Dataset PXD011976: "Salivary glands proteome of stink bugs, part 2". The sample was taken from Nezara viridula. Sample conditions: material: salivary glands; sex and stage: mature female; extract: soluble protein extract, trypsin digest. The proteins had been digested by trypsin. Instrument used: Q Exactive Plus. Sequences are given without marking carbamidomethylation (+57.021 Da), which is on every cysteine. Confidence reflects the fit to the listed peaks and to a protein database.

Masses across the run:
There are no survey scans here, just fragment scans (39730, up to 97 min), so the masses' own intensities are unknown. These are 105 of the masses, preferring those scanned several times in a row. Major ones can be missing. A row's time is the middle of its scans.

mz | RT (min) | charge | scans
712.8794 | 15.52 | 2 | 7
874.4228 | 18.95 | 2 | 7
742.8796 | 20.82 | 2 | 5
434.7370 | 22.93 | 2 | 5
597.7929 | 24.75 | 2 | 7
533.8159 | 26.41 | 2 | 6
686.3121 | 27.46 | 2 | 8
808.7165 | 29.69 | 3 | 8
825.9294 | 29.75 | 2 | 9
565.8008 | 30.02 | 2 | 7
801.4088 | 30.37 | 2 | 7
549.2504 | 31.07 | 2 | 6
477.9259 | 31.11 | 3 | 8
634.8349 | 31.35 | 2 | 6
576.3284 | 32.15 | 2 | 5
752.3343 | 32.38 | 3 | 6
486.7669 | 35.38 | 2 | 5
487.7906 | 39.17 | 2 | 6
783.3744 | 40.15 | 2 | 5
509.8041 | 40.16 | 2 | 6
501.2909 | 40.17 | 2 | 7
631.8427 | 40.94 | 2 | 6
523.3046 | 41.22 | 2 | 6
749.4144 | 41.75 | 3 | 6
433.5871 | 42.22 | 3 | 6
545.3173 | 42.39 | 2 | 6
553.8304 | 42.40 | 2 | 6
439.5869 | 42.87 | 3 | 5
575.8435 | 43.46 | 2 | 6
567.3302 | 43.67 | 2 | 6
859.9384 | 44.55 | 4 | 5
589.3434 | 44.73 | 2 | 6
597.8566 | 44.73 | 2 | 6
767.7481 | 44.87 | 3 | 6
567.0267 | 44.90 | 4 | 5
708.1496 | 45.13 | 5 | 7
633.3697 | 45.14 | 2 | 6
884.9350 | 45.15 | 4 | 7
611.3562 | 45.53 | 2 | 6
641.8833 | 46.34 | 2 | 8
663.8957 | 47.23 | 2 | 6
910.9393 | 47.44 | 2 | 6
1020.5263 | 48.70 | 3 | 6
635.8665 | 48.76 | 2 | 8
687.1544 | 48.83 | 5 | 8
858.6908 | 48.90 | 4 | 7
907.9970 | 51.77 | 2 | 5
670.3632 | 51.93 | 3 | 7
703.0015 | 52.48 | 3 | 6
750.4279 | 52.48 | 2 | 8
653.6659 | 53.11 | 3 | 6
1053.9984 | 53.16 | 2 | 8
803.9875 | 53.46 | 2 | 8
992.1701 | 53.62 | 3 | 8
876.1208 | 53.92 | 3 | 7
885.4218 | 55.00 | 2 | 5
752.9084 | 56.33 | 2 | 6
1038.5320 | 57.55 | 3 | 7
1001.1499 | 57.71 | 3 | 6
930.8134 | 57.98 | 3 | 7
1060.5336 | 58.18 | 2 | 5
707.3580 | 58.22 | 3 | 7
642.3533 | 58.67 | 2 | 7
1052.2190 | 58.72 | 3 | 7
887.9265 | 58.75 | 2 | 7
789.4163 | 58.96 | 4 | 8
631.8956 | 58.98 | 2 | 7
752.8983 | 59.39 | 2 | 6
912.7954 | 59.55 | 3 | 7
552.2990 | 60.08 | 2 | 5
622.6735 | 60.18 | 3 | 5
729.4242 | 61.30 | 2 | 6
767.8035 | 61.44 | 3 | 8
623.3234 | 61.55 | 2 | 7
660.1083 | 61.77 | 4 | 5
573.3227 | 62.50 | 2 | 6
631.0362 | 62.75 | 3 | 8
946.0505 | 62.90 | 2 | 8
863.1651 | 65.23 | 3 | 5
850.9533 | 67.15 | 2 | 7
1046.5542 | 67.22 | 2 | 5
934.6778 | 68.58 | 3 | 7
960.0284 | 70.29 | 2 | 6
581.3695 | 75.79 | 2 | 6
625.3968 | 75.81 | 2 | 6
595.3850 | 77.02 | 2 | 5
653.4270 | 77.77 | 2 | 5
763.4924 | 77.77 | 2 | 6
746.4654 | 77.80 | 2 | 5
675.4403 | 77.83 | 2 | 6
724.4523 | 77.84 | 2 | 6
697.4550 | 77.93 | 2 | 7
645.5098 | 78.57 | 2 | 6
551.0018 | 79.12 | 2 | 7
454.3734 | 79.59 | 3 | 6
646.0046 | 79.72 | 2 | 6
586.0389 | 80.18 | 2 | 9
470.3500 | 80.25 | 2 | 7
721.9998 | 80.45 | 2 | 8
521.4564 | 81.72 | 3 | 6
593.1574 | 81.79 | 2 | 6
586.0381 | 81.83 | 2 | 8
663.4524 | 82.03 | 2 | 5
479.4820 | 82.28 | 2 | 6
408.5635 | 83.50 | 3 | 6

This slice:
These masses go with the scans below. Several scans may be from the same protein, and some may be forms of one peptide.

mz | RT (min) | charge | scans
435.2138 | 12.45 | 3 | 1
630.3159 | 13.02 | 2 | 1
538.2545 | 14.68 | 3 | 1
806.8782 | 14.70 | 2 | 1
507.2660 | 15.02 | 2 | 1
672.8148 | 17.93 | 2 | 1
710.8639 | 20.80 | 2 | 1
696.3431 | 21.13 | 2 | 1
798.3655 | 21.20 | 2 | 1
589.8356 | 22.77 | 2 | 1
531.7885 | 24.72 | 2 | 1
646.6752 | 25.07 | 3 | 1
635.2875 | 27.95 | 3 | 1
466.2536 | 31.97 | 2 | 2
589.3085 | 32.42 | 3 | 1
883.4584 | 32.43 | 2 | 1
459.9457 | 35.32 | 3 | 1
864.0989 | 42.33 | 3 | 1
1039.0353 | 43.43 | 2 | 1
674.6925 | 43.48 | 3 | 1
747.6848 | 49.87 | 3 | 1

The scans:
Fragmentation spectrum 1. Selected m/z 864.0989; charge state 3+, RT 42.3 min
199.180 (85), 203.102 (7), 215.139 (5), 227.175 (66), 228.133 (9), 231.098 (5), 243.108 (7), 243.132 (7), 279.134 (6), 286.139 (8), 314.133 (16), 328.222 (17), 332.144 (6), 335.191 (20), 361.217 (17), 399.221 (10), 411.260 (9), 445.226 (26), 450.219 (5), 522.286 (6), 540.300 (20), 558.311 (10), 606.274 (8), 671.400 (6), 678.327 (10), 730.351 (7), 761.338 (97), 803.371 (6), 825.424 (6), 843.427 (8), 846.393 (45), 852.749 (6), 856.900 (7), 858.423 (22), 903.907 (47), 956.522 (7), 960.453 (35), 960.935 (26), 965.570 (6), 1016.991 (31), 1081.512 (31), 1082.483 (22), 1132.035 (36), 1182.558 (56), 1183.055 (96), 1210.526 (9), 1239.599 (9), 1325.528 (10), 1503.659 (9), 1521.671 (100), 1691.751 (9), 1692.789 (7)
Ion assignments:
a2 199.180
internal-TT 203.102
internal-LT 215.139
b2 227.175
internal-TE 231.098
internal-EL 243.132
internal-IDG 286.139
internal-TTE-H2O 314.133
b3 328.222
internal-TTE 332.144
y3 335.191
internal-LIDG 399.221
b4-H2O 411.260
internal-LTTE 445.226
y4 450.219
b5-H2O 540.300
b5 558.311
b6 671.400
y6 678.327
y13++ 761.338
y15++ 846.393
precursor-NH3+++ 858.423
y16++ 903.907
b9 956.522
y17++ 960.453
y18++ 1016.991
y19++ 1081.512
y20++ 1132.035
y21++ 1182.558
y21++ iso1 1183.055
y10 1210.526
y13-H2O 1503.659
y13 1521.671
Likeliest peptide: ILTTELIDGIPVDKCEDLDDSTK, confident
Source protein: ABC1 atypical kinase-like domain-containing protein (NEZAVI_LOCUS372, A0A9P0GWQ3)

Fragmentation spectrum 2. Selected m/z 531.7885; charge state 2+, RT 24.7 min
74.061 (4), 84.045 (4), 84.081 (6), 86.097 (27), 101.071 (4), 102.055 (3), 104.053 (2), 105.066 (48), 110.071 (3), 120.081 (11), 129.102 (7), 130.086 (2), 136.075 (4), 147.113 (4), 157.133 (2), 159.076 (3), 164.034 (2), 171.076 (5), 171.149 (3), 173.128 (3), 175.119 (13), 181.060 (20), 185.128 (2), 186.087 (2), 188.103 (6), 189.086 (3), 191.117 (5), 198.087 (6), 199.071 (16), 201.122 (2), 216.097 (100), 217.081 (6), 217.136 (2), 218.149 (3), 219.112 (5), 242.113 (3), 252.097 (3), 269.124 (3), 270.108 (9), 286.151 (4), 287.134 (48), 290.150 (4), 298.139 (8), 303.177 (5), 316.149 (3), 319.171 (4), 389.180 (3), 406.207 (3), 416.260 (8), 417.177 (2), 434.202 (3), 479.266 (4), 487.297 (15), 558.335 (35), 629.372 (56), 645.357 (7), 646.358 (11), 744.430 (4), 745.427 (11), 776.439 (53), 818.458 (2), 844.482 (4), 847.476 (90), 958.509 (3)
Ion assignments:
imm(Q-NH3) 84.045
imm(L/I) 86.097
imm(Q) 101.071
imm(F) 120.081
internal-AL-CO 157.133
y1 175.119
internal-AL 185.128
a2 188.103
internal-AF-CO 191.117
b2-H2O 198.087
b2-NH3 199.071
b2 216.097
internal-AF 219.112
b3-H2O 269.124
b3-NH3 270.108
y2-NH3 286.151
b3 287.134
internal-AFA 290.150
y2 303.177
a4 406.207
y3 416.260
b4-NH3 417.177
b4 434.202
y4 487.297
y5 558.335
y6 629.372
y7 776.439
y8 847.476
y9-NH3 958.509
Likeliest peptide: SQAFAAALQR, confident
Source protein: K Homology domain-containing protein (NEZAVI_LOCUS4686, A0A9P0H3E7)

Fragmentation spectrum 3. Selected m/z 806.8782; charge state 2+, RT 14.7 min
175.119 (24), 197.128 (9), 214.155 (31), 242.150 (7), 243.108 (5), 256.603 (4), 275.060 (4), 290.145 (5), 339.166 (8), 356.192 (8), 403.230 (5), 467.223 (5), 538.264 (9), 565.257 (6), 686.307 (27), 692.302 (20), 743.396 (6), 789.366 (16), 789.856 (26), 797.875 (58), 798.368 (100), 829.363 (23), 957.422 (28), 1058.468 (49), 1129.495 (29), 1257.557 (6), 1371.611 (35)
Ion assignments:
y1 175.119
a2 214.155
b2 242.150
internal-NQ 243.108
y2 290.145
b3-NH3 339.166
b3 356.192
y3 403.230
b4-NH3 467.223
b5-NH3 538.264
y10++ 565.257
y12++ 686.307
y5 692.302
precursor-H2O++ 797.875
precursor-NH3++ 798.368
y6 829.363
y8 957.422
y9 1058.468
y10 1129.495
y11 1257.557
y12 1371.611
Likeliest peptide: QINQATGAHCELDR, confident
Source protein: K Homology domain-containing protein (NEZAVI_LOCUS4686, A0A9P0H3E7)

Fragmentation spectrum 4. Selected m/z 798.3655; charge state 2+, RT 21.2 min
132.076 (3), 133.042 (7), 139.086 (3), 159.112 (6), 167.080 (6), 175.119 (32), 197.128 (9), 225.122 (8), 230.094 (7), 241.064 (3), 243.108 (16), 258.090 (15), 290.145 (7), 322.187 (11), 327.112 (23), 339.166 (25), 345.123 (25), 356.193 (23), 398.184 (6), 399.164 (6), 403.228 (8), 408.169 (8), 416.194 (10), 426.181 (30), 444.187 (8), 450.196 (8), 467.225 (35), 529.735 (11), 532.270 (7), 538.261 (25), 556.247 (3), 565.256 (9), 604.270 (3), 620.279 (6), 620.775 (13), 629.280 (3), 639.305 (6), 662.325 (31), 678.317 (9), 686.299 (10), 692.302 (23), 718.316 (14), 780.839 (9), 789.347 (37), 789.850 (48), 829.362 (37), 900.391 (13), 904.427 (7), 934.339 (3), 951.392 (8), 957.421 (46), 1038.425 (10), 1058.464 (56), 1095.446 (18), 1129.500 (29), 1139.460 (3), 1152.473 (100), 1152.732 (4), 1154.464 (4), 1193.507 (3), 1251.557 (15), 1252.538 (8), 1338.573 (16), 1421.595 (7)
Relative to scan 3, this peptide measures about 17.03 Da lighter. The peaks in common include scan 3's y3, y5, y6, y8, y9, y10, y10++ and y12++. Moved by the same mass: that scan's b2 to 225.122, b3 to 339.166.
Ion assignments:
imm(C(cam)) 133.042
y1 175.119
a2 197.128
b2 225.122
internal-NQ 243.108
y2 290.145
b3 339.166
internal-INQ 356.193
y3 403.228
b4-NH3 450.196
b4 467.225
y9++ 529.735
y4 532.270
b5 538.261
y10-H2O++ 556.247
y10++ 565.256
y11-H2O++ 620.279
y11-NH3++ 620.775
y11++ 629.280
b6 639.305
b7-H2O 678.317
y12++ 686.299
y5 692.302
precursor-H2O++ 789.347
precursor-NH3++ 789.850
y6 829.362
y7 900.391
b9 904.427
y8 957.421
y9 1058.464
y10 1129.500
b11 1193.507
b13 1421.595
Likeliest peptide: [Gln->pyro-Glu]-QINQATGAHCELDR, confident
Source protein: K Homology domain-containing protein (NEZAVI_LOCUS4686, A0A9P0H3E7)
Likely co-fragmented peptide: CPSVGGSCEPNEFR, charge 2, m/z 798.33; its peaks: b2 258.090, y2 322.187, b3 345.123, b4 444.187, y5 662.325, b9 934.339, y7 951.392, y8 1038.425, y9 1095.446, y10 1152.473, y12 1338.573

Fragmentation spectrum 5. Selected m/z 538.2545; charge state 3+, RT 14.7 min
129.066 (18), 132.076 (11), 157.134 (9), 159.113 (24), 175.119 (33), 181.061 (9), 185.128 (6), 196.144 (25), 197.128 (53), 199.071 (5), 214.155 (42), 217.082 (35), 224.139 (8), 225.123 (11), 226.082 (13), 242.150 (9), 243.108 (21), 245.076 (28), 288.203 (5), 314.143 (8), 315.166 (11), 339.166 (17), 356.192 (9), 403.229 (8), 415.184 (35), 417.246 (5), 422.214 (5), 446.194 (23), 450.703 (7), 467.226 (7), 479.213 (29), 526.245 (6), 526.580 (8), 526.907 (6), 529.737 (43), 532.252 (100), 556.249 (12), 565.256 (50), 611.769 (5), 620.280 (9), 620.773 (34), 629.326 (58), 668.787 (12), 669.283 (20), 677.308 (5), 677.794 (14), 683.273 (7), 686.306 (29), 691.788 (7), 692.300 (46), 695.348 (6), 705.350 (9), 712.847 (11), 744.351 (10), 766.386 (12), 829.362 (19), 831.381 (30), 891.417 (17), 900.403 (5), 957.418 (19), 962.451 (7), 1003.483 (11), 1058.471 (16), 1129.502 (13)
The same neutral mass as scan 3, in a different charge state and at about the same time. Shared peaks include scan 3's y3, y5, y6, y8, y9, y10, y10++ and y12++.
Ion assignments:
internal-GA 129.066
y1 175.119
a2 214.155
b2-H2O 224.139
b2-NH3 225.123
b2 242.150
internal-NQ 243.108
internal-NQA 314.143
b3-NH3 339.166
b3 356.192
y3 403.229
y6++ 415.184
y7++ 450.703
b4-NH3 467.226
y8++ 479.213
y9++ 529.737
precursor-H2O+++ 532.252
y10-H2O++ 556.249
y10++ 565.256
y11-H2O++ 620.280
y11-NH3++ 620.773
y12-NH3++ 677.794
y12++ 686.306
y5 692.300
b7-H2O 695.348
b8-H2O 766.386
y6 829.362
y7 900.403
y8 957.418
y9 1058.471
y10 1129.502
Likeliest peptide: QINQATGAHCELDR, confident
Source protein: K Homology domain-containing protein (NEZAVI_LOCUS4686, A0A9P0H3E7)

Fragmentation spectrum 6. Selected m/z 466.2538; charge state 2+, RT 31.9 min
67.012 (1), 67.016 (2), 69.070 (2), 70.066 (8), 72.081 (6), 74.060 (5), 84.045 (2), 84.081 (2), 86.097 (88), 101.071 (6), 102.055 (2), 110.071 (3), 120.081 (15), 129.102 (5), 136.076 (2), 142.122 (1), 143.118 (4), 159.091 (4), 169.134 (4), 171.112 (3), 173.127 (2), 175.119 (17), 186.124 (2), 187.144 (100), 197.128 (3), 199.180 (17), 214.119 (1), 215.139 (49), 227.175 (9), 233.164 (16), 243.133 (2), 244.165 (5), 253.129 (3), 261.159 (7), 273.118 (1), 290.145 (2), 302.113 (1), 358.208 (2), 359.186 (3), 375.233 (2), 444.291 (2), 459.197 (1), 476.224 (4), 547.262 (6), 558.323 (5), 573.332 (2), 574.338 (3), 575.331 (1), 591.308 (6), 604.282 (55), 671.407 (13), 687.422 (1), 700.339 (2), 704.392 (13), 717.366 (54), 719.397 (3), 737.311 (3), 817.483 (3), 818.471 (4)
Ion assignments: no assignments
Likeliest peptide: none found

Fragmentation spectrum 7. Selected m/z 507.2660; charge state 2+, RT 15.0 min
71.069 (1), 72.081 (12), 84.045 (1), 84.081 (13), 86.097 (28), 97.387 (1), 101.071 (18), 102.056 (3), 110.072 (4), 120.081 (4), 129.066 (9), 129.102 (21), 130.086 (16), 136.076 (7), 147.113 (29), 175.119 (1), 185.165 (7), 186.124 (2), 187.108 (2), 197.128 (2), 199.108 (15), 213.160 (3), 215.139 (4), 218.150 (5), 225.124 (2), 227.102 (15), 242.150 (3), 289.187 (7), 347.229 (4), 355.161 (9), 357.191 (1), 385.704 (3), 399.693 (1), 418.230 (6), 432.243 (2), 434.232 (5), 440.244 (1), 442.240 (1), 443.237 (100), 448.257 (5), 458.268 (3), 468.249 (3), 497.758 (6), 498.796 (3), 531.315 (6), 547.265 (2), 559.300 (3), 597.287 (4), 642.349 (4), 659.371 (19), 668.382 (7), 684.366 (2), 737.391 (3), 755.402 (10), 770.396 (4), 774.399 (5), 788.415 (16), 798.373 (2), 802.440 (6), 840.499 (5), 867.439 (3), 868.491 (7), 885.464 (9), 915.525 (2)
Ion assignments:
imm(E-H2O) 84.045
imm(K-NH3) 84.081
imm(L/I) 86.097
a2 101.071
imm(E) 102.056
b2 129.066
y1-H2O 129.102
y1-NH3 130.086
y1 147.113
internal-PE-CO 199.108
y2 218.150
internal-PE 227.102
internal-QI 242.150
y3 289.187
b4 355.161
y7-H2O++ 385.704
y4 418.230
y8-H2O++ 434.232
y8++ 443.237
internal-PEQI 468.249
y5 531.315
internal-PEQIE 597.287
y6-NH3 642.349
y6 659.371
y7 788.415
y8 885.464
Likeliest peptide: GAPEQIEAAK, confident
Source protein: K Homology domain-containing protein (NEZAVI_LOCUS4686, A0A9P0H3E7)
Likely co-fragmented peptide: VLSRPDSIK, charge 2, m/z 507.80; its peaks: b2 213.160, y3 347.229, b7 755.402, y7 802.440, b8 868.491, y8 915.525

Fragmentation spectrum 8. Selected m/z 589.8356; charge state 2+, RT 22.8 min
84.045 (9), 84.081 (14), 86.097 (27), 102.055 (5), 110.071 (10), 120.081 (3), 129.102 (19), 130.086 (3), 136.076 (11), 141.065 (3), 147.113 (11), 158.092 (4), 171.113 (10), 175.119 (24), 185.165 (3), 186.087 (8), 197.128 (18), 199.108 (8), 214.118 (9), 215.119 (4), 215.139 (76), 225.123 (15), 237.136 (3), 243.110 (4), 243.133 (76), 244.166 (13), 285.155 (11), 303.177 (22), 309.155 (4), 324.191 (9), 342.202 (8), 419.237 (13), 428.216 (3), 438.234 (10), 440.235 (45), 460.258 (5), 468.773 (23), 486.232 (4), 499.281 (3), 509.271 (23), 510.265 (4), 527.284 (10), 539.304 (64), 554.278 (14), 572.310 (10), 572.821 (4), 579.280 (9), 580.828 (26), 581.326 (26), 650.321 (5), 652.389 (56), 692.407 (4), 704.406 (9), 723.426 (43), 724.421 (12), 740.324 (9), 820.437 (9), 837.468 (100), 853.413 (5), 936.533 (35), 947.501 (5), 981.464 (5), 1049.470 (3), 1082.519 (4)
Ion assignments:
imm(E-H2O) 84.045
imm(L/I) 86.097
a1 102.055
imm(H) 110.071
y1-NH3 158.092
y1 175.119
internal-NA 186.087
internal-VN 214.118
a2 215.139
b2-H2O 225.123
internal-VH 237.136
b2 243.133
internal-VNA 285.155
y2 303.177
b3-H2O 324.191
b3 342.202
y7++ 419.237
b4-H2O 438.234
y3 440.235
y8-NH3++ 460.258
y8++ 468.773
b5-H2O 509.271
b5 527.284
y4 539.304
precursor-H2O++ 580.828
precursor-NH3++ 581.326
y5 652.389
y6 723.426
y7-NH3 820.437
y7 837.468
y8 936.533
Likeliest peptide: ELVNAIVHQR, confident
Source protein: K Homology domain-containing protein (NEZAVI_LOCUS4686, A0A9P0H3E7)

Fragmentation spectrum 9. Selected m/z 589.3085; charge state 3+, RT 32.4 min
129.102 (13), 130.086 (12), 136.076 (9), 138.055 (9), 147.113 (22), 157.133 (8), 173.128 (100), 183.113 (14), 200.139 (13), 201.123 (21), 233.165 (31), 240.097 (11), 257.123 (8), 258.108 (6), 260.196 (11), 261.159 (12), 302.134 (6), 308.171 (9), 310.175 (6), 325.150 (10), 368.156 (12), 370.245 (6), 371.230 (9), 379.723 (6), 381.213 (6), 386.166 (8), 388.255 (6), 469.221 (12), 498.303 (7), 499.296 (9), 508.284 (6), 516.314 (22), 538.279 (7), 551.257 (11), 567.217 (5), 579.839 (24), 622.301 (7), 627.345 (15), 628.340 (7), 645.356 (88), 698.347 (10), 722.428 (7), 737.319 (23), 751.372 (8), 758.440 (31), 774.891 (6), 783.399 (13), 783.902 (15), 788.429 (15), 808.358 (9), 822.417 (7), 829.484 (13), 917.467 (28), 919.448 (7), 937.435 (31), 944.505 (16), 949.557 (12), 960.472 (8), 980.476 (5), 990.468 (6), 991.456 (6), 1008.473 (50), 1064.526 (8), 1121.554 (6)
Ion assignments:
y1-H2O 129.102
y1-NH3 130.086
y1 147.113
a2 173.128
b2-H2O 183.113
b2 201.123
internal-EQ-H2O 240.097
internal-QQ 257.123
internal-EQ 258.108
y2 260.196
internal-GLH 308.171
internal-EQQ-H2O 368.156
y3-H2O 370.245
b4 371.230
y6++ 379.723
internal-EQQ 386.166
y3 388.255
b9++ 469.221
y4-H2O 498.303
b5 508.284
y4 516.314
y5-H2O 627.345
y5 645.356
y12++ 698.347
b7 751.372
y6 758.440
y14-NH3++ 774.891
y14++ 783.399
y14++ iso1 783.902
b8 822.417
y7 829.484
b9 937.435
y8 944.505
a10 980.476
b10-H2O 990.468
b10-NH3 991.456
b10 1008.473
b11 1121.554
Likeliest peptide: SLGLHNEADAIEQQIK, confident
Source protein: K Homology domain-containing protein (NEZAVI_LOCUS4686, A0A9P0H3E7)

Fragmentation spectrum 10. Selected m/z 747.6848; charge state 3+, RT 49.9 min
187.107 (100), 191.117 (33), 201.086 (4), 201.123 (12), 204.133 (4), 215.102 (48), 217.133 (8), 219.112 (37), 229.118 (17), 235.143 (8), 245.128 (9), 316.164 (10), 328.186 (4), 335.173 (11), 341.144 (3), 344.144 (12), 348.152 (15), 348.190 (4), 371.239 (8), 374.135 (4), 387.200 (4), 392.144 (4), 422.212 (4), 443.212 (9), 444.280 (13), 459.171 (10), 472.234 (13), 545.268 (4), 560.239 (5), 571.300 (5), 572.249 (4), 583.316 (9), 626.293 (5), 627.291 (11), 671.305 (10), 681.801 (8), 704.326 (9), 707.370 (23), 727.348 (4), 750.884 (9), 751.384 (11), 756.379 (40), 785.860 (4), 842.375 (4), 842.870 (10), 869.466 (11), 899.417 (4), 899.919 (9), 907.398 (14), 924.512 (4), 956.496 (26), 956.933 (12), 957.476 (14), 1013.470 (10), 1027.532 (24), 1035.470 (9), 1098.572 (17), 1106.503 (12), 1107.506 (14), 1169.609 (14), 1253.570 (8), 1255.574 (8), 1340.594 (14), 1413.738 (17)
Ion assignments:
y2-NH3 187.107
a2 191.117
internal-AE 201.086
internal-SI 201.123
y2 204.133
internal-PF-CO 217.133
b2 219.112
internal-PF 245.128
internal-PFA 316.164
y3 335.173
b3 348.152
internal-EFD-H2O 374.135
internal-PFAA 387.200
internal-EFD 392.144
internal-GQVH 422.212
y4 472.234
internal-PFAAAS 545.268
y5 571.300
y14++ 707.370
y15++ 750.884
y15++ iso1 751.384
y7 756.379
y8 869.466
y9 956.496
y10 1027.532
y11 1098.572
y12 1169.609
y14 1413.738
Likeliest peptide: FAEFDMSPFAAASIGQVHMGK, confident
Source protein: ABC1 atypical kinase-like domain-containing protein (NEZAVI_LOCUS372, A0A9P0GWQ3)

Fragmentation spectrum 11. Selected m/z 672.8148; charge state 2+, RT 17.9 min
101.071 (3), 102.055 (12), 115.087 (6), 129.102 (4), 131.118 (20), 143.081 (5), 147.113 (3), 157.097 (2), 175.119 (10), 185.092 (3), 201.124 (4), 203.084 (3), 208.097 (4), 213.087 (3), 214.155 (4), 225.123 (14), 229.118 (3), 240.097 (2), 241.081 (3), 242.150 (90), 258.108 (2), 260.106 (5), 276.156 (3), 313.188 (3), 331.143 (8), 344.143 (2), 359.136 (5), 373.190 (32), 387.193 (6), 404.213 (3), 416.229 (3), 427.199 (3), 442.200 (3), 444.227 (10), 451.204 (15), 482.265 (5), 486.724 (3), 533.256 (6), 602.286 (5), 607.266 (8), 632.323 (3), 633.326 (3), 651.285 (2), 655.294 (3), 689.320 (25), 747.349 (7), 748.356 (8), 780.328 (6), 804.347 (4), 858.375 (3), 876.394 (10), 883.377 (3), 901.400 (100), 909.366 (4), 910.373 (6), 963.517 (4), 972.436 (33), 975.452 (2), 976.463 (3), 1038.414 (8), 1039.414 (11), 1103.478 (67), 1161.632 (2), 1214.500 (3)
Ion assignments:
imm(Q) 101.071
y1 175.119
internal-PD-CO 185.092
internal-MA 203.084
internal-PD 213.087
a2 214.155
b2-NH3 225.123
b2 242.150
internal-QM 260.106
internal-QMA 331.143
b3 373.190
a4 416.229
b4-NH3 427.199
y9-H2O++ 442.200
b4 444.227
y9++ 451.204
y10++ 486.724
y6 602.286
y12-H2O++ 607.266
y7 689.320
y8 804.347
y9 901.400
y10 972.436
y11 1103.478
y12-NH3 1214.500
Likeliest peptide: IQMAPDSGGTPDR, confident
Source protein: K Homology domain-containing protein (NEZAVI_LOCUS4686, A0A9P0H3E7)

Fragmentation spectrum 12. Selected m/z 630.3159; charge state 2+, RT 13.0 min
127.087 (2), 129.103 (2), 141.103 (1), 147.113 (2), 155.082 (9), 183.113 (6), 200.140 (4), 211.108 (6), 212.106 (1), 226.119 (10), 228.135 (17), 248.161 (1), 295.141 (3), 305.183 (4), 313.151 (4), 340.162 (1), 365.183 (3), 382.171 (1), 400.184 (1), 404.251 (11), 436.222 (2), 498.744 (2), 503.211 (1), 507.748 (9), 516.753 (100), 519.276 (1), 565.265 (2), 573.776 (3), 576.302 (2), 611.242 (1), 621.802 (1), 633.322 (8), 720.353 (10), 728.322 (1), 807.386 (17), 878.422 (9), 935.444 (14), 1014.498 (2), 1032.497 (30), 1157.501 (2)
Ion assignments:
internal-PG-CO 127.087
y1-H2O 129.103
y1 147.113
internal-PG 155.082
a2 200.140
b2-NH3 211.108
internal-PGA 226.119
b2 228.135
y2 248.161
y3 305.183
internal-PGAS 313.151
internal-NPGA 340.162
b4-NH3 365.183
internal-PGASS 400.184
y4 404.251
b5-NH3 436.222
y12-H2O++ 507.748
y12++ 516.753
y5 519.276
y13-NH3++ 565.265
y13++ 573.776
y6 576.302
precursor-NH3++ 621.802
y7 633.322
y8 720.353
y9 807.386
y10 878.422
y11 935.444
y12 1032.497
Likeliest peptide: INPGASSGGDVGTK, confident
Source protein: K Homology domain-containing protein (NEZAVI_LOCUS4686, A0A9P0H3E7)

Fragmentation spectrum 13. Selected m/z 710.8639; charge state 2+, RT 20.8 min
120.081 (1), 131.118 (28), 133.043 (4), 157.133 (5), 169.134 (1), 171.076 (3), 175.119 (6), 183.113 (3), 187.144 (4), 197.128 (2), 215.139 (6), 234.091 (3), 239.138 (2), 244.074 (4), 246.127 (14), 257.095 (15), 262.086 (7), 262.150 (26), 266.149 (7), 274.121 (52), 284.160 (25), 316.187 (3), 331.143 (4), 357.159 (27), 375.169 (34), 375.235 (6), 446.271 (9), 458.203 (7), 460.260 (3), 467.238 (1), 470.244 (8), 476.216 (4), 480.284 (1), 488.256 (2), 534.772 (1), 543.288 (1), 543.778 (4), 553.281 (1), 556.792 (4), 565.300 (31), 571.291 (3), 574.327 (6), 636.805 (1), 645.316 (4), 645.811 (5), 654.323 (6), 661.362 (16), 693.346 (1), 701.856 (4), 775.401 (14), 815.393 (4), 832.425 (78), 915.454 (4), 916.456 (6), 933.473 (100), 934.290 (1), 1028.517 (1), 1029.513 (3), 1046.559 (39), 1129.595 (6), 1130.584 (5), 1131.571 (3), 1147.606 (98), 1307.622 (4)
Ion assignments:
imm(C(cam)) 133.043
y1 175.119
internal-TL-CO 187.144
internal-TL-H2O 197.128
internal-TL 215.139
internal-CT-CO 234.091
internal-CT-H2O 244.074
a2 246.127
internal-CT 262.086
y2 262.150
b2 274.121
internal-TLT 316.187
b3-H2O 357.159
b3 375.169
y3 375.235
y4 446.271
a4 460.260
y9++ 467.238
b4-H2O 470.244
internal-CTLT 476.216
b4 488.256
y11-H2O++ 565.300
b5-H2O 571.291
y5 574.327
y12-H2O++ 645.316
y12-NH3++ 645.811
y12++ 654.323
y6 661.362
precursor-H2O++ 701.856
y7 775.401
y8-NH3 815.393
y8 832.425
y9-H2O 915.454
y9 933.473
y10 1046.559
y11-H2O 1129.595
y11-NH3 1130.584
y11 1147.606
Likeliest peptide: ICTLTGNSQAISR, confident
Source protein: K Homology domain-containing protein (NEZAVI_LOCUS4686, A0A9P0H3E7)

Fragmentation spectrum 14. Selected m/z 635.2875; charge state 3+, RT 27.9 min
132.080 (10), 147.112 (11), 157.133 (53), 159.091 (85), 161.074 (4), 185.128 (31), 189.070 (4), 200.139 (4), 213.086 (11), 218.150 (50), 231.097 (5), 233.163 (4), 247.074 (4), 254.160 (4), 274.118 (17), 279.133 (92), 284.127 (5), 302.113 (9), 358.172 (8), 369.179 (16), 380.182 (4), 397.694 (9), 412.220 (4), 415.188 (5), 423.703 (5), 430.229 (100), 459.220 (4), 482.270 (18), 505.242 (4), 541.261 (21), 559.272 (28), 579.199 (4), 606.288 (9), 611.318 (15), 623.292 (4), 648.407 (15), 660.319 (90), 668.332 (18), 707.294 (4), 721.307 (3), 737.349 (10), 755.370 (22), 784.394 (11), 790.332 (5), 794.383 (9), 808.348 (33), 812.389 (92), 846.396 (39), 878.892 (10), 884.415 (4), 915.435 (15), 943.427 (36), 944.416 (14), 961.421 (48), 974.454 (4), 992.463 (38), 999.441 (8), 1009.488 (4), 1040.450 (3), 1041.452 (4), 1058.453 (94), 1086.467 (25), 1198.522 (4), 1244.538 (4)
Ion assignments:
y1 147.112
imm(W) 159.091
internal-GM-CO 161.074
internal-GM 189.070
y2-H2O 200.139
internal-PD 213.086
y2 218.150
internal-TE 231.097
internal-MD 247.074
b2 254.160
internal-DW-CO 274.118
internal-DW 302.113
b7-H2O++ 369.179
b8-H2O++ 397.694
y4-H2O 412.220
y7-NH3++ 415.188
y7++ 423.703
y4 430.229
b4 482.270
y5-H2O 541.261
y5 559.272
b5 611.318
y6 660.319
b6 668.332
b7-H2O 737.349
b7 755.370
a8 784.394
b8-H2O 794.383
b8 812.389
y7 846.396
a9 915.435
b9 943.427
y8 961.421
b10-H2O 1040.450
b10-H2O iso1 1041.452
b10 1058.453
b11 1244.538
Likeliest peptide: RPLDEGSGMDWTEPDAK, confident
Source protein: K Homology domain-containing protein (NEZAVI_LOCUS4686, A0A9P0H3E7)

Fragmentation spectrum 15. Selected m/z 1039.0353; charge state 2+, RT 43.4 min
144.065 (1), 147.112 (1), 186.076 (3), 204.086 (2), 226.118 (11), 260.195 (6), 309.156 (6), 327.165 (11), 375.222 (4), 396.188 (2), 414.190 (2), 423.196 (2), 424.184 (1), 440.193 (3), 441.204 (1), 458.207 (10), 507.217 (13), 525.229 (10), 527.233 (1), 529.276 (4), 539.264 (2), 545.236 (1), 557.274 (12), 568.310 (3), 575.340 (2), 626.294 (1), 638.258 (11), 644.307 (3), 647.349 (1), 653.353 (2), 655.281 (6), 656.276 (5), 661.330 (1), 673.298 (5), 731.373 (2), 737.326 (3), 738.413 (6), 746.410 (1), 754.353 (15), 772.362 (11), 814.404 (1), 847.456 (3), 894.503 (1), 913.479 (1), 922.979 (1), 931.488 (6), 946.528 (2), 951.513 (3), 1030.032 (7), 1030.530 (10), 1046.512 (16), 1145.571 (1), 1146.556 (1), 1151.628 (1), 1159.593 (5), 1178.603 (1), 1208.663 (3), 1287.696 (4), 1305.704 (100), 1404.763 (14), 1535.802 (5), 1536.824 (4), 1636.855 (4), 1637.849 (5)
Ion assignments:
y1 147.112
internal-PQ 226.118
y2 260.195
internal-PQT-H2O 309.156
internal-PQT 327.165
y3 375.222
b4-H2O 423.196
b4-NH3 424.184
b4 441.204
internal-PQTM 458.207
b5-NH3 525.229
internal-PQTMV 557.274
y5 575.340
y13++ 653.353
b6-H2O 655.281
b6-NH3 656.276
b6 673.298
b7-H2O 754.353
b7 772.362
y8 894.503
y18-NH3++ 922.979
y18++ 931.488
y9 951.513
precursor-H2O++ 1030.032
precursor-NH3++ 1030.530
y11 1151.628
y12 1208.663
y13-H2O 1287.696
y13 1305.704
y14 1404.763
y15 1535.802
y16 1636.855
y16 iso1 1637.849
Likeliest peptide: QSPQTMVPGLSGGVYTVDIK, confident
Source protein: K Homology domain-containing protein (NEZAVI_LOCUS4686, A0A9P0H3E7)

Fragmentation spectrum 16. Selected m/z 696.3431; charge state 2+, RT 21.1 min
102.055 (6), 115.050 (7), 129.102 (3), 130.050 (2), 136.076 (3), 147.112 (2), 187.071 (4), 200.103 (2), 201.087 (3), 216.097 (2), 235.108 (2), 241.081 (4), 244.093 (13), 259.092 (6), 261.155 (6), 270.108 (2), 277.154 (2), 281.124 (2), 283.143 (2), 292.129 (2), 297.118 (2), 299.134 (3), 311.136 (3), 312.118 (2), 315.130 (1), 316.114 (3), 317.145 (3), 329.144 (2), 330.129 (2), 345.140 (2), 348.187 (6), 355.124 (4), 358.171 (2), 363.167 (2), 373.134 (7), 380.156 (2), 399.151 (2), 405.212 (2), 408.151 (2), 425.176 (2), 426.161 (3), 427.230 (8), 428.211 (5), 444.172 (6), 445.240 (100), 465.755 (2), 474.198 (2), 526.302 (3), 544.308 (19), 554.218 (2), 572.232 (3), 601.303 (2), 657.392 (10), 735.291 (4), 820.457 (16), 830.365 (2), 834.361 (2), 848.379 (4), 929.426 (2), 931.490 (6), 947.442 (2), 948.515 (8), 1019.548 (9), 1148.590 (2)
Ion assignments:
imm(E) 102.055
b2 115.050
y1-H2O 129.102
imm(Y) 136.076
y1 147.112
internal-GE 187.071
internal-AQ 200.103
internal-EA 201.087
a3 216.097
internal-EE-H2O 241.081
b3 244.093
internal-EE 259.092
y2 261.155
internal-YI 277.154
internal-PSN-H2O 281.124
internal-QY 292.129
internal-PSN 299.134
internal-EAQ-H2O 311.136
internal-EEA-H2O 312.118
internal-GEE 316.114
internal-EAQ 329.144
internal-EEA 330.129
a4 345.140
y3 348.187
b4-H2O 355.124
internal-AQY 363.167
b4 373.134
internal-QYI 405.212
b5-H2O 426.161
y4-H2O 427.230
y4-NH3 428.211
b5 444.172
y4 445.240
y8-H2O++ 465.755
y5-H2O 526.302
y5 544.308
b6-H2O 554.218
b6 572.232
y6 657.392
b7 735.291
y7 820.457
b8-H2O 830.365
b8 848.379
b9-H2O 929.426
y8-NH3 931.490
b9 947.442
y8 948.515
y9 1019.548
y10 1148.590
Likeliest peptide: GGEEAQYIVPSNK, confident
Source protein: K Homology domain-containing protein (NEZAVI_LOCUS4686, A0A9P0H3E7)

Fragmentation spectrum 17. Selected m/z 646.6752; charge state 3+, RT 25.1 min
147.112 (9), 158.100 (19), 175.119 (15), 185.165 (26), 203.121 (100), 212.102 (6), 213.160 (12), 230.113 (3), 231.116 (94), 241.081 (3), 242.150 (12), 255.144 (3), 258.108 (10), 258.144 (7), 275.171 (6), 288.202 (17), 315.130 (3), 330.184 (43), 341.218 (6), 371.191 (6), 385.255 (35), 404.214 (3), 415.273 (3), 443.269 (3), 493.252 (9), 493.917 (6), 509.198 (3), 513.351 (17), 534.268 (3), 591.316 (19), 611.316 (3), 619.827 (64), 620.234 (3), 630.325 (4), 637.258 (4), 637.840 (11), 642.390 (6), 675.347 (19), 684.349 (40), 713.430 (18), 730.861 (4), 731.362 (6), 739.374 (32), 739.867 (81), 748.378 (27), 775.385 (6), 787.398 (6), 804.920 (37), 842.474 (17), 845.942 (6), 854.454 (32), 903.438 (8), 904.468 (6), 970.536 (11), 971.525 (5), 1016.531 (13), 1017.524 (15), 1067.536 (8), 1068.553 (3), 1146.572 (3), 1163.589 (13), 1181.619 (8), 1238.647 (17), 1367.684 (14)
Ion assignments:
y1 175.119
internal-VI-CO 185.165
a2 203.121
internal-PN 212.102
internal-VI 213.160
internal-QE-CO 230.113
b2 231.116
internal-IQ 242.150
internal-QE 258.108
internal-EK 258.144
y2 288.202
internal-QEG 315.130
b3 330.184
internal-VIQ 341.218
internal-IQE 371.191
y3 385.255
a4 415.273
b4 443.269
y4 513.351
y10++ 591.316
y11-NH3++ 611.316
y11++ 619.827
y5 642.390
y12-H2O++ 675.347
y12++ 684.349
y6 713.430
b7-H2O 739.374
y13-NH3++ 739.867
y13++ 748.378
y14++ 804.920
y7 842.474
y15-NH3++ 845.942
y8 970.536
y10 1181.619
y11 1238.647
y12 1367.684
Likeliest peptide: MVVIQEGPNQEAEKPLR, confident
Source protein: K Homology domain-containing protein (NEZAVI_LOCUS4686, A0A9P0H3E7)

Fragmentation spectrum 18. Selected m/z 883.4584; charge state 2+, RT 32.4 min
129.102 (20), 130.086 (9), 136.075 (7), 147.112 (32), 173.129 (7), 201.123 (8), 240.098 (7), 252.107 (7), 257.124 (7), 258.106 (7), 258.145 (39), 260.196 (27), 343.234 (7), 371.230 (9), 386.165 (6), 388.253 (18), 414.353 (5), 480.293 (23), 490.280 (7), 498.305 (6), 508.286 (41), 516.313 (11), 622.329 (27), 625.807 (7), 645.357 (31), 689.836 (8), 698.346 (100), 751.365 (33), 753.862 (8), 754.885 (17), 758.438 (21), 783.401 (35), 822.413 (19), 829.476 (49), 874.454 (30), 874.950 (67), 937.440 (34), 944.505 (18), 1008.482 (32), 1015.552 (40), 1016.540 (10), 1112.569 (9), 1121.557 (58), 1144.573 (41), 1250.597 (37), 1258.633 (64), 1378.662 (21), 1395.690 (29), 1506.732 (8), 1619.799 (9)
Same neutral mass as scan 9, in a different charge state and at about the same time. Shared peaks include scan 9's y3, y4, y5, y6, y7, y8, y12++ and y14++.
Ion assignments:
y1-H2O 129.102
y1-NH3 130.086
y1 147.112
a2 173.129
b2 201.123
internal-EQ-H2O 240.098
internal-HN 252.107
internal-QQ 257.124
internal-EQ 258.106
b3 258.145
y2 260.196
a4 343.234
b4 371.230
internal-EQQ 386.165
y3 388.253
a5 480.293
b5-H2O 490.280
y4-H2O 498.305
b5 508.286
y4 516.313
b6 622.329
b12++ 625.807
y5 645.357
b13++ 689.836
y12++ 698.346
b7 751.365
b14++ 753.862
y13++ 754.885
y6 758.438
y14++ 783.401
b8 822.413
y7 829.476
precursor-H2O++ 874.454
precursor-NH3++ 874.950
b9 937.440
y8 944.505
b10 1008.482
y9 1015.552
b11 1121.557
y10 1144.573
b12 1250.597
y11 1258.633
b13 1378.662
y12 1395.690
b14 1506.732
b15 1619.799
Likeliest peptide: SLGLHNEADAIEQQIK, confident
Source protein: K Homology domain-containing protein (NEZAVI_LOCUS4686, A0A9P0H3E7)

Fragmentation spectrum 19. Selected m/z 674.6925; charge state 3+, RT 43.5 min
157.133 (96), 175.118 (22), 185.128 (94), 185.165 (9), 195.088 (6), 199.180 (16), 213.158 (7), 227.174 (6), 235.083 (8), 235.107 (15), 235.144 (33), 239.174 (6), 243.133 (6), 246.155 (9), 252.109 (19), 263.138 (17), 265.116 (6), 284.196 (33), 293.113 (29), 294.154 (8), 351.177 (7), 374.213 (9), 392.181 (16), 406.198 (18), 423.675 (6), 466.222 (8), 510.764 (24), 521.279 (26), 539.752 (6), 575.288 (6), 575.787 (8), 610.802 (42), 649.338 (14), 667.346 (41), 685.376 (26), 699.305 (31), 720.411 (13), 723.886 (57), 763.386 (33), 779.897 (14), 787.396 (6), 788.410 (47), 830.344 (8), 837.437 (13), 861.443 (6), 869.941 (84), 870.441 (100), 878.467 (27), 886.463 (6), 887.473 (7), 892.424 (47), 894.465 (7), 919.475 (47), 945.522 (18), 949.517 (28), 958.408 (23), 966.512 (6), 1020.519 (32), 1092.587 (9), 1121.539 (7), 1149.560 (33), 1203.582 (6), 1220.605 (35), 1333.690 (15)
Ion assignments:
a2 157.133
y1 175.118
b2 185.128
internal-LV-CO 185.165
internal-LL-CO 199.180
internal-LV 213.158
internal-LL 227.174
internal-VY-CO 235.144
internal-EL 243.133
y2 246.155
internal-VY 263.138
internal-YE-CO 265.116
b3 284.196
internal-YE 293.113
y3 374.213
internal-VYE 392.181
internal-YEL 406.198
y8++ 510.764
y4 521.279
y9++ 575.288
y9++ iso1 575.787
y10++ 610.802
y5 649.338
y11++ 667.346
y12++ 723.886
y6 763.386
y13-NH3++ 779.897
y13++ 788.410
y14++ 869.941
y14++ iso1 870.441
y7 892.424
y15++ 919.475
y8 1020.519
y9 1149.560
y10-NH3 1203.582
y10 1220.605
y11 1333.690
Likeliest peptide: ALVYELLAEKENQFQAR, confident
Source protein: K Homology domain-containing protein (NEZAVI_LOCUS4686, A0A9P0H3E7)

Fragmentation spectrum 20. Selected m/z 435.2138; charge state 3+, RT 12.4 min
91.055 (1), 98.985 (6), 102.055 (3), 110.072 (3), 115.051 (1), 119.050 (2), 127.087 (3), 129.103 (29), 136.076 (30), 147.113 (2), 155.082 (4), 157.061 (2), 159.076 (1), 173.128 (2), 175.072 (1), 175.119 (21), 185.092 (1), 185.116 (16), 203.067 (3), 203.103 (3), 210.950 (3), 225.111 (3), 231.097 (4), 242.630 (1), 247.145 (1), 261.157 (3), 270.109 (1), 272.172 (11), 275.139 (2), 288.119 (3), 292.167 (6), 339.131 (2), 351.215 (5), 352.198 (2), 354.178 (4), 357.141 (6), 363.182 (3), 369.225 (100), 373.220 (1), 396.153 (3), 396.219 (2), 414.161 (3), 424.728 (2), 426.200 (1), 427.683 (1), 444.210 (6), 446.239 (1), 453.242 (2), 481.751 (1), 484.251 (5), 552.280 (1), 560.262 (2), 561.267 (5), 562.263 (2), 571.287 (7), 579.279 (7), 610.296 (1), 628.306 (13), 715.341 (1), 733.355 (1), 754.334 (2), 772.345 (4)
Ion assignments:
imm(E) 102.055
internal-GP-CO 127.087
imm(Y) 136.076
internal-GP 155.082
internal-SD-CO 175.072
y1 175.119
y3++ 185.116
internal-SD 203.067
internal-TE-CO 203.103
internal-TE 231.097
y4++ 242.630
internal-TEG-H2O 270.109
y2 272.172
b2-NH3 275.139
internal-TEG 288.119
b2 292.167
y3-H2O 351.215
y3-NH3 352.198
y7-H2O++ 354.178
internal-PGSD 357.141
y7++ 363.182
y3 369.225
y4 484.251
b5-H2O 561.267
y5 571.287
b5 579.279
y6-H2O 610.296
y6 628.306
b7-H2O 715.341
b7 733.355
Likeliest peptide: YKTEGPGSDPPR, confident
Source protein: K Homology domain-containing protein (NEZAVI_LOCUS4686, A0A9P0H3E7)

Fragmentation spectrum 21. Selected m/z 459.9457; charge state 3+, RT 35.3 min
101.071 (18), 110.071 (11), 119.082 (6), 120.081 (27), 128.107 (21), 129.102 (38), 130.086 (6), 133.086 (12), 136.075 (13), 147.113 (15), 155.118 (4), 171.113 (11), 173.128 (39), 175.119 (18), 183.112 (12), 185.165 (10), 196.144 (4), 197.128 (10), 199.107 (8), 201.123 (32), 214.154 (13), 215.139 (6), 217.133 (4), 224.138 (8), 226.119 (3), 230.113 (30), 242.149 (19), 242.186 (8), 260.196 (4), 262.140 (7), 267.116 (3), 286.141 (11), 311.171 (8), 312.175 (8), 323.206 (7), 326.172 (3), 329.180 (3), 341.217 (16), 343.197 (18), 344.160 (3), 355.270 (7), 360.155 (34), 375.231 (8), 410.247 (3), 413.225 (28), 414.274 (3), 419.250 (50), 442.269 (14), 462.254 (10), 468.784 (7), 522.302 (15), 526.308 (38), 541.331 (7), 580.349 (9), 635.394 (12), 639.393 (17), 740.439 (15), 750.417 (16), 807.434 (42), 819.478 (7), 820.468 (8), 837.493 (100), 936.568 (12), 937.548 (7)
Ion assignments:
imm(Q) 101.071
imm(H) 110.071
internal-PT-CO 171.113
a2 173.128
y1 175.119
b2-H2O 183.112
internal-VP 197.128
internal-PT 199.107
b2 201.123
internal-QL-CO 214.154
internal-TI 215.139
internal-TQ 230.113
internal-QL 242.149
b3-H2O 311.171
y2 312.175
b3 329.180
internal-QLV 341.217
internal-TQL 343.197
y7-H2O++ 410.247
y3 413.225
y7++ 419.250
b4 442.269
y8++ 468.784
y4 526.308
b5 541.331
y10-H2O++ 580.349
y5 639.393
y6 740.439
y7-H2O 819.478
y7-NH3 820.468
y7 837.493
y8 936.568
Likeliest peptide: VTQLVPTILTHR, confident
Source protein: ABC1 atypical kinase-like domain-containing protein (NEZAVI_LOCUS372, A0A9P0GWQ3)

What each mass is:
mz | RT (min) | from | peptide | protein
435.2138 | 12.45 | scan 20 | YKTEGPGSDPPR | K Homology domain-containing protein (A0A9P0H3E7)
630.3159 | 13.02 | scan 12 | INPGASSGGDVGTK | K Homology domain-containing protein (A0A9P0H3E7)
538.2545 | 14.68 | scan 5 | QINQATGAHCELDR | K Homology domain-containing protein (A0A9P0H3E7)
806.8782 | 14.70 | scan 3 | QINQATGAHCELDR | K Homology domain-containing protein (A0A9P0H3E7)
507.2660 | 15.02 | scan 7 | GAPEQIEAAK | K Homology domain-containing protein (A0A9P0H3E7)
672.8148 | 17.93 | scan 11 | IQMAPDSGGTPDR | K Homology domain-containing protein (A0A9P0H3E7)
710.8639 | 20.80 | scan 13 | ICTLTGNSQAISR | K Homology domain-containing protein (A0A9P0H3E7)
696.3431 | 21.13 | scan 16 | GGEEAQYIVPSNK | K Homology domain-containing protein (A0A9P0H3E7)
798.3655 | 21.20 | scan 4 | [Gln->pyro-Glu]-QINQATGAHCELDR | K Homology domain-containing protein (A0A9P0H3E7)
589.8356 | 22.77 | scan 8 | ELVNAIVHQR | K Homology domain-containing protein (A0A9P0H3E7)
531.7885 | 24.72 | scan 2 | SQAFAAALQR | K Homology domain-containing protein (A0A9P0H3E7)
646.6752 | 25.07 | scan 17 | MVVIQEGPNQEAEKPLR | K Homology domain-containing protein (A0A9P0H3E7)
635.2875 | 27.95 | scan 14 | RPLDEGSGMDWTEPDAK | K Homology domain-containing protein (A0A9P0H3E7)
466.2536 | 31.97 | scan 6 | unknown | -
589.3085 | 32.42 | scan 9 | SLGLHNEADAIEQQIK | K Homology domain-containing protein (A0A9P0H3E7)
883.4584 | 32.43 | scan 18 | SLGLHNEADAIEQQIK | K Homology domain-containing protein (A0A9P0H3E7)
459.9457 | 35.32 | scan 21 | VTQLVPTILTHR | ABC1 atypical kinase-like domain-containing protein (A0A9P0GWQ3)
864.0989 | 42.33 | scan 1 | ILTTELIDGIPVDKCEDLDDSTK | ABC1 atypical kinase-like domain-containing protein (A0A9P0GWQ3)
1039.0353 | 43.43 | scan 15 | QSPQTMVPGLSGGVYTVDIK | K Homology domain-containing protein (A0A9P0H3E7)
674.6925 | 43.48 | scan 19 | ALVYELLAEKENQFQAR | K Homology domain-containing protein (A0A9P0H3E7)
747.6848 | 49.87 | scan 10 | FAEFDMSPFAAASIGQVHMGK | ABC1 atypical kinase-like domain-containing protein (A0A9P0GWQ3)

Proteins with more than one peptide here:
- Scans 1, 10 and 21: 3 peptides of ABC1 atypical kinase-like domain-containing protein (NEZAVI_LOCUS372, A0A9P0GWQ3). These scans cover residues 366-386, 480-502 and 626-637 of its 682 residues.
- Scans 2, 3, 4, 5, 7, 8, 9, 11, 12, 13, 14, 15, 16, 17, 18, 19 and 20: 14 peptides of K Homology domain-containing protein (NEZAVI_LOCUS4686, A0A9P0H3E7). These scans cover residues 16-25, 33-63, 76-95, 123-148, 151-172, 222-238, 251-267, 293-305, 319-332, 347-356 and 426-441 of its 571 residues.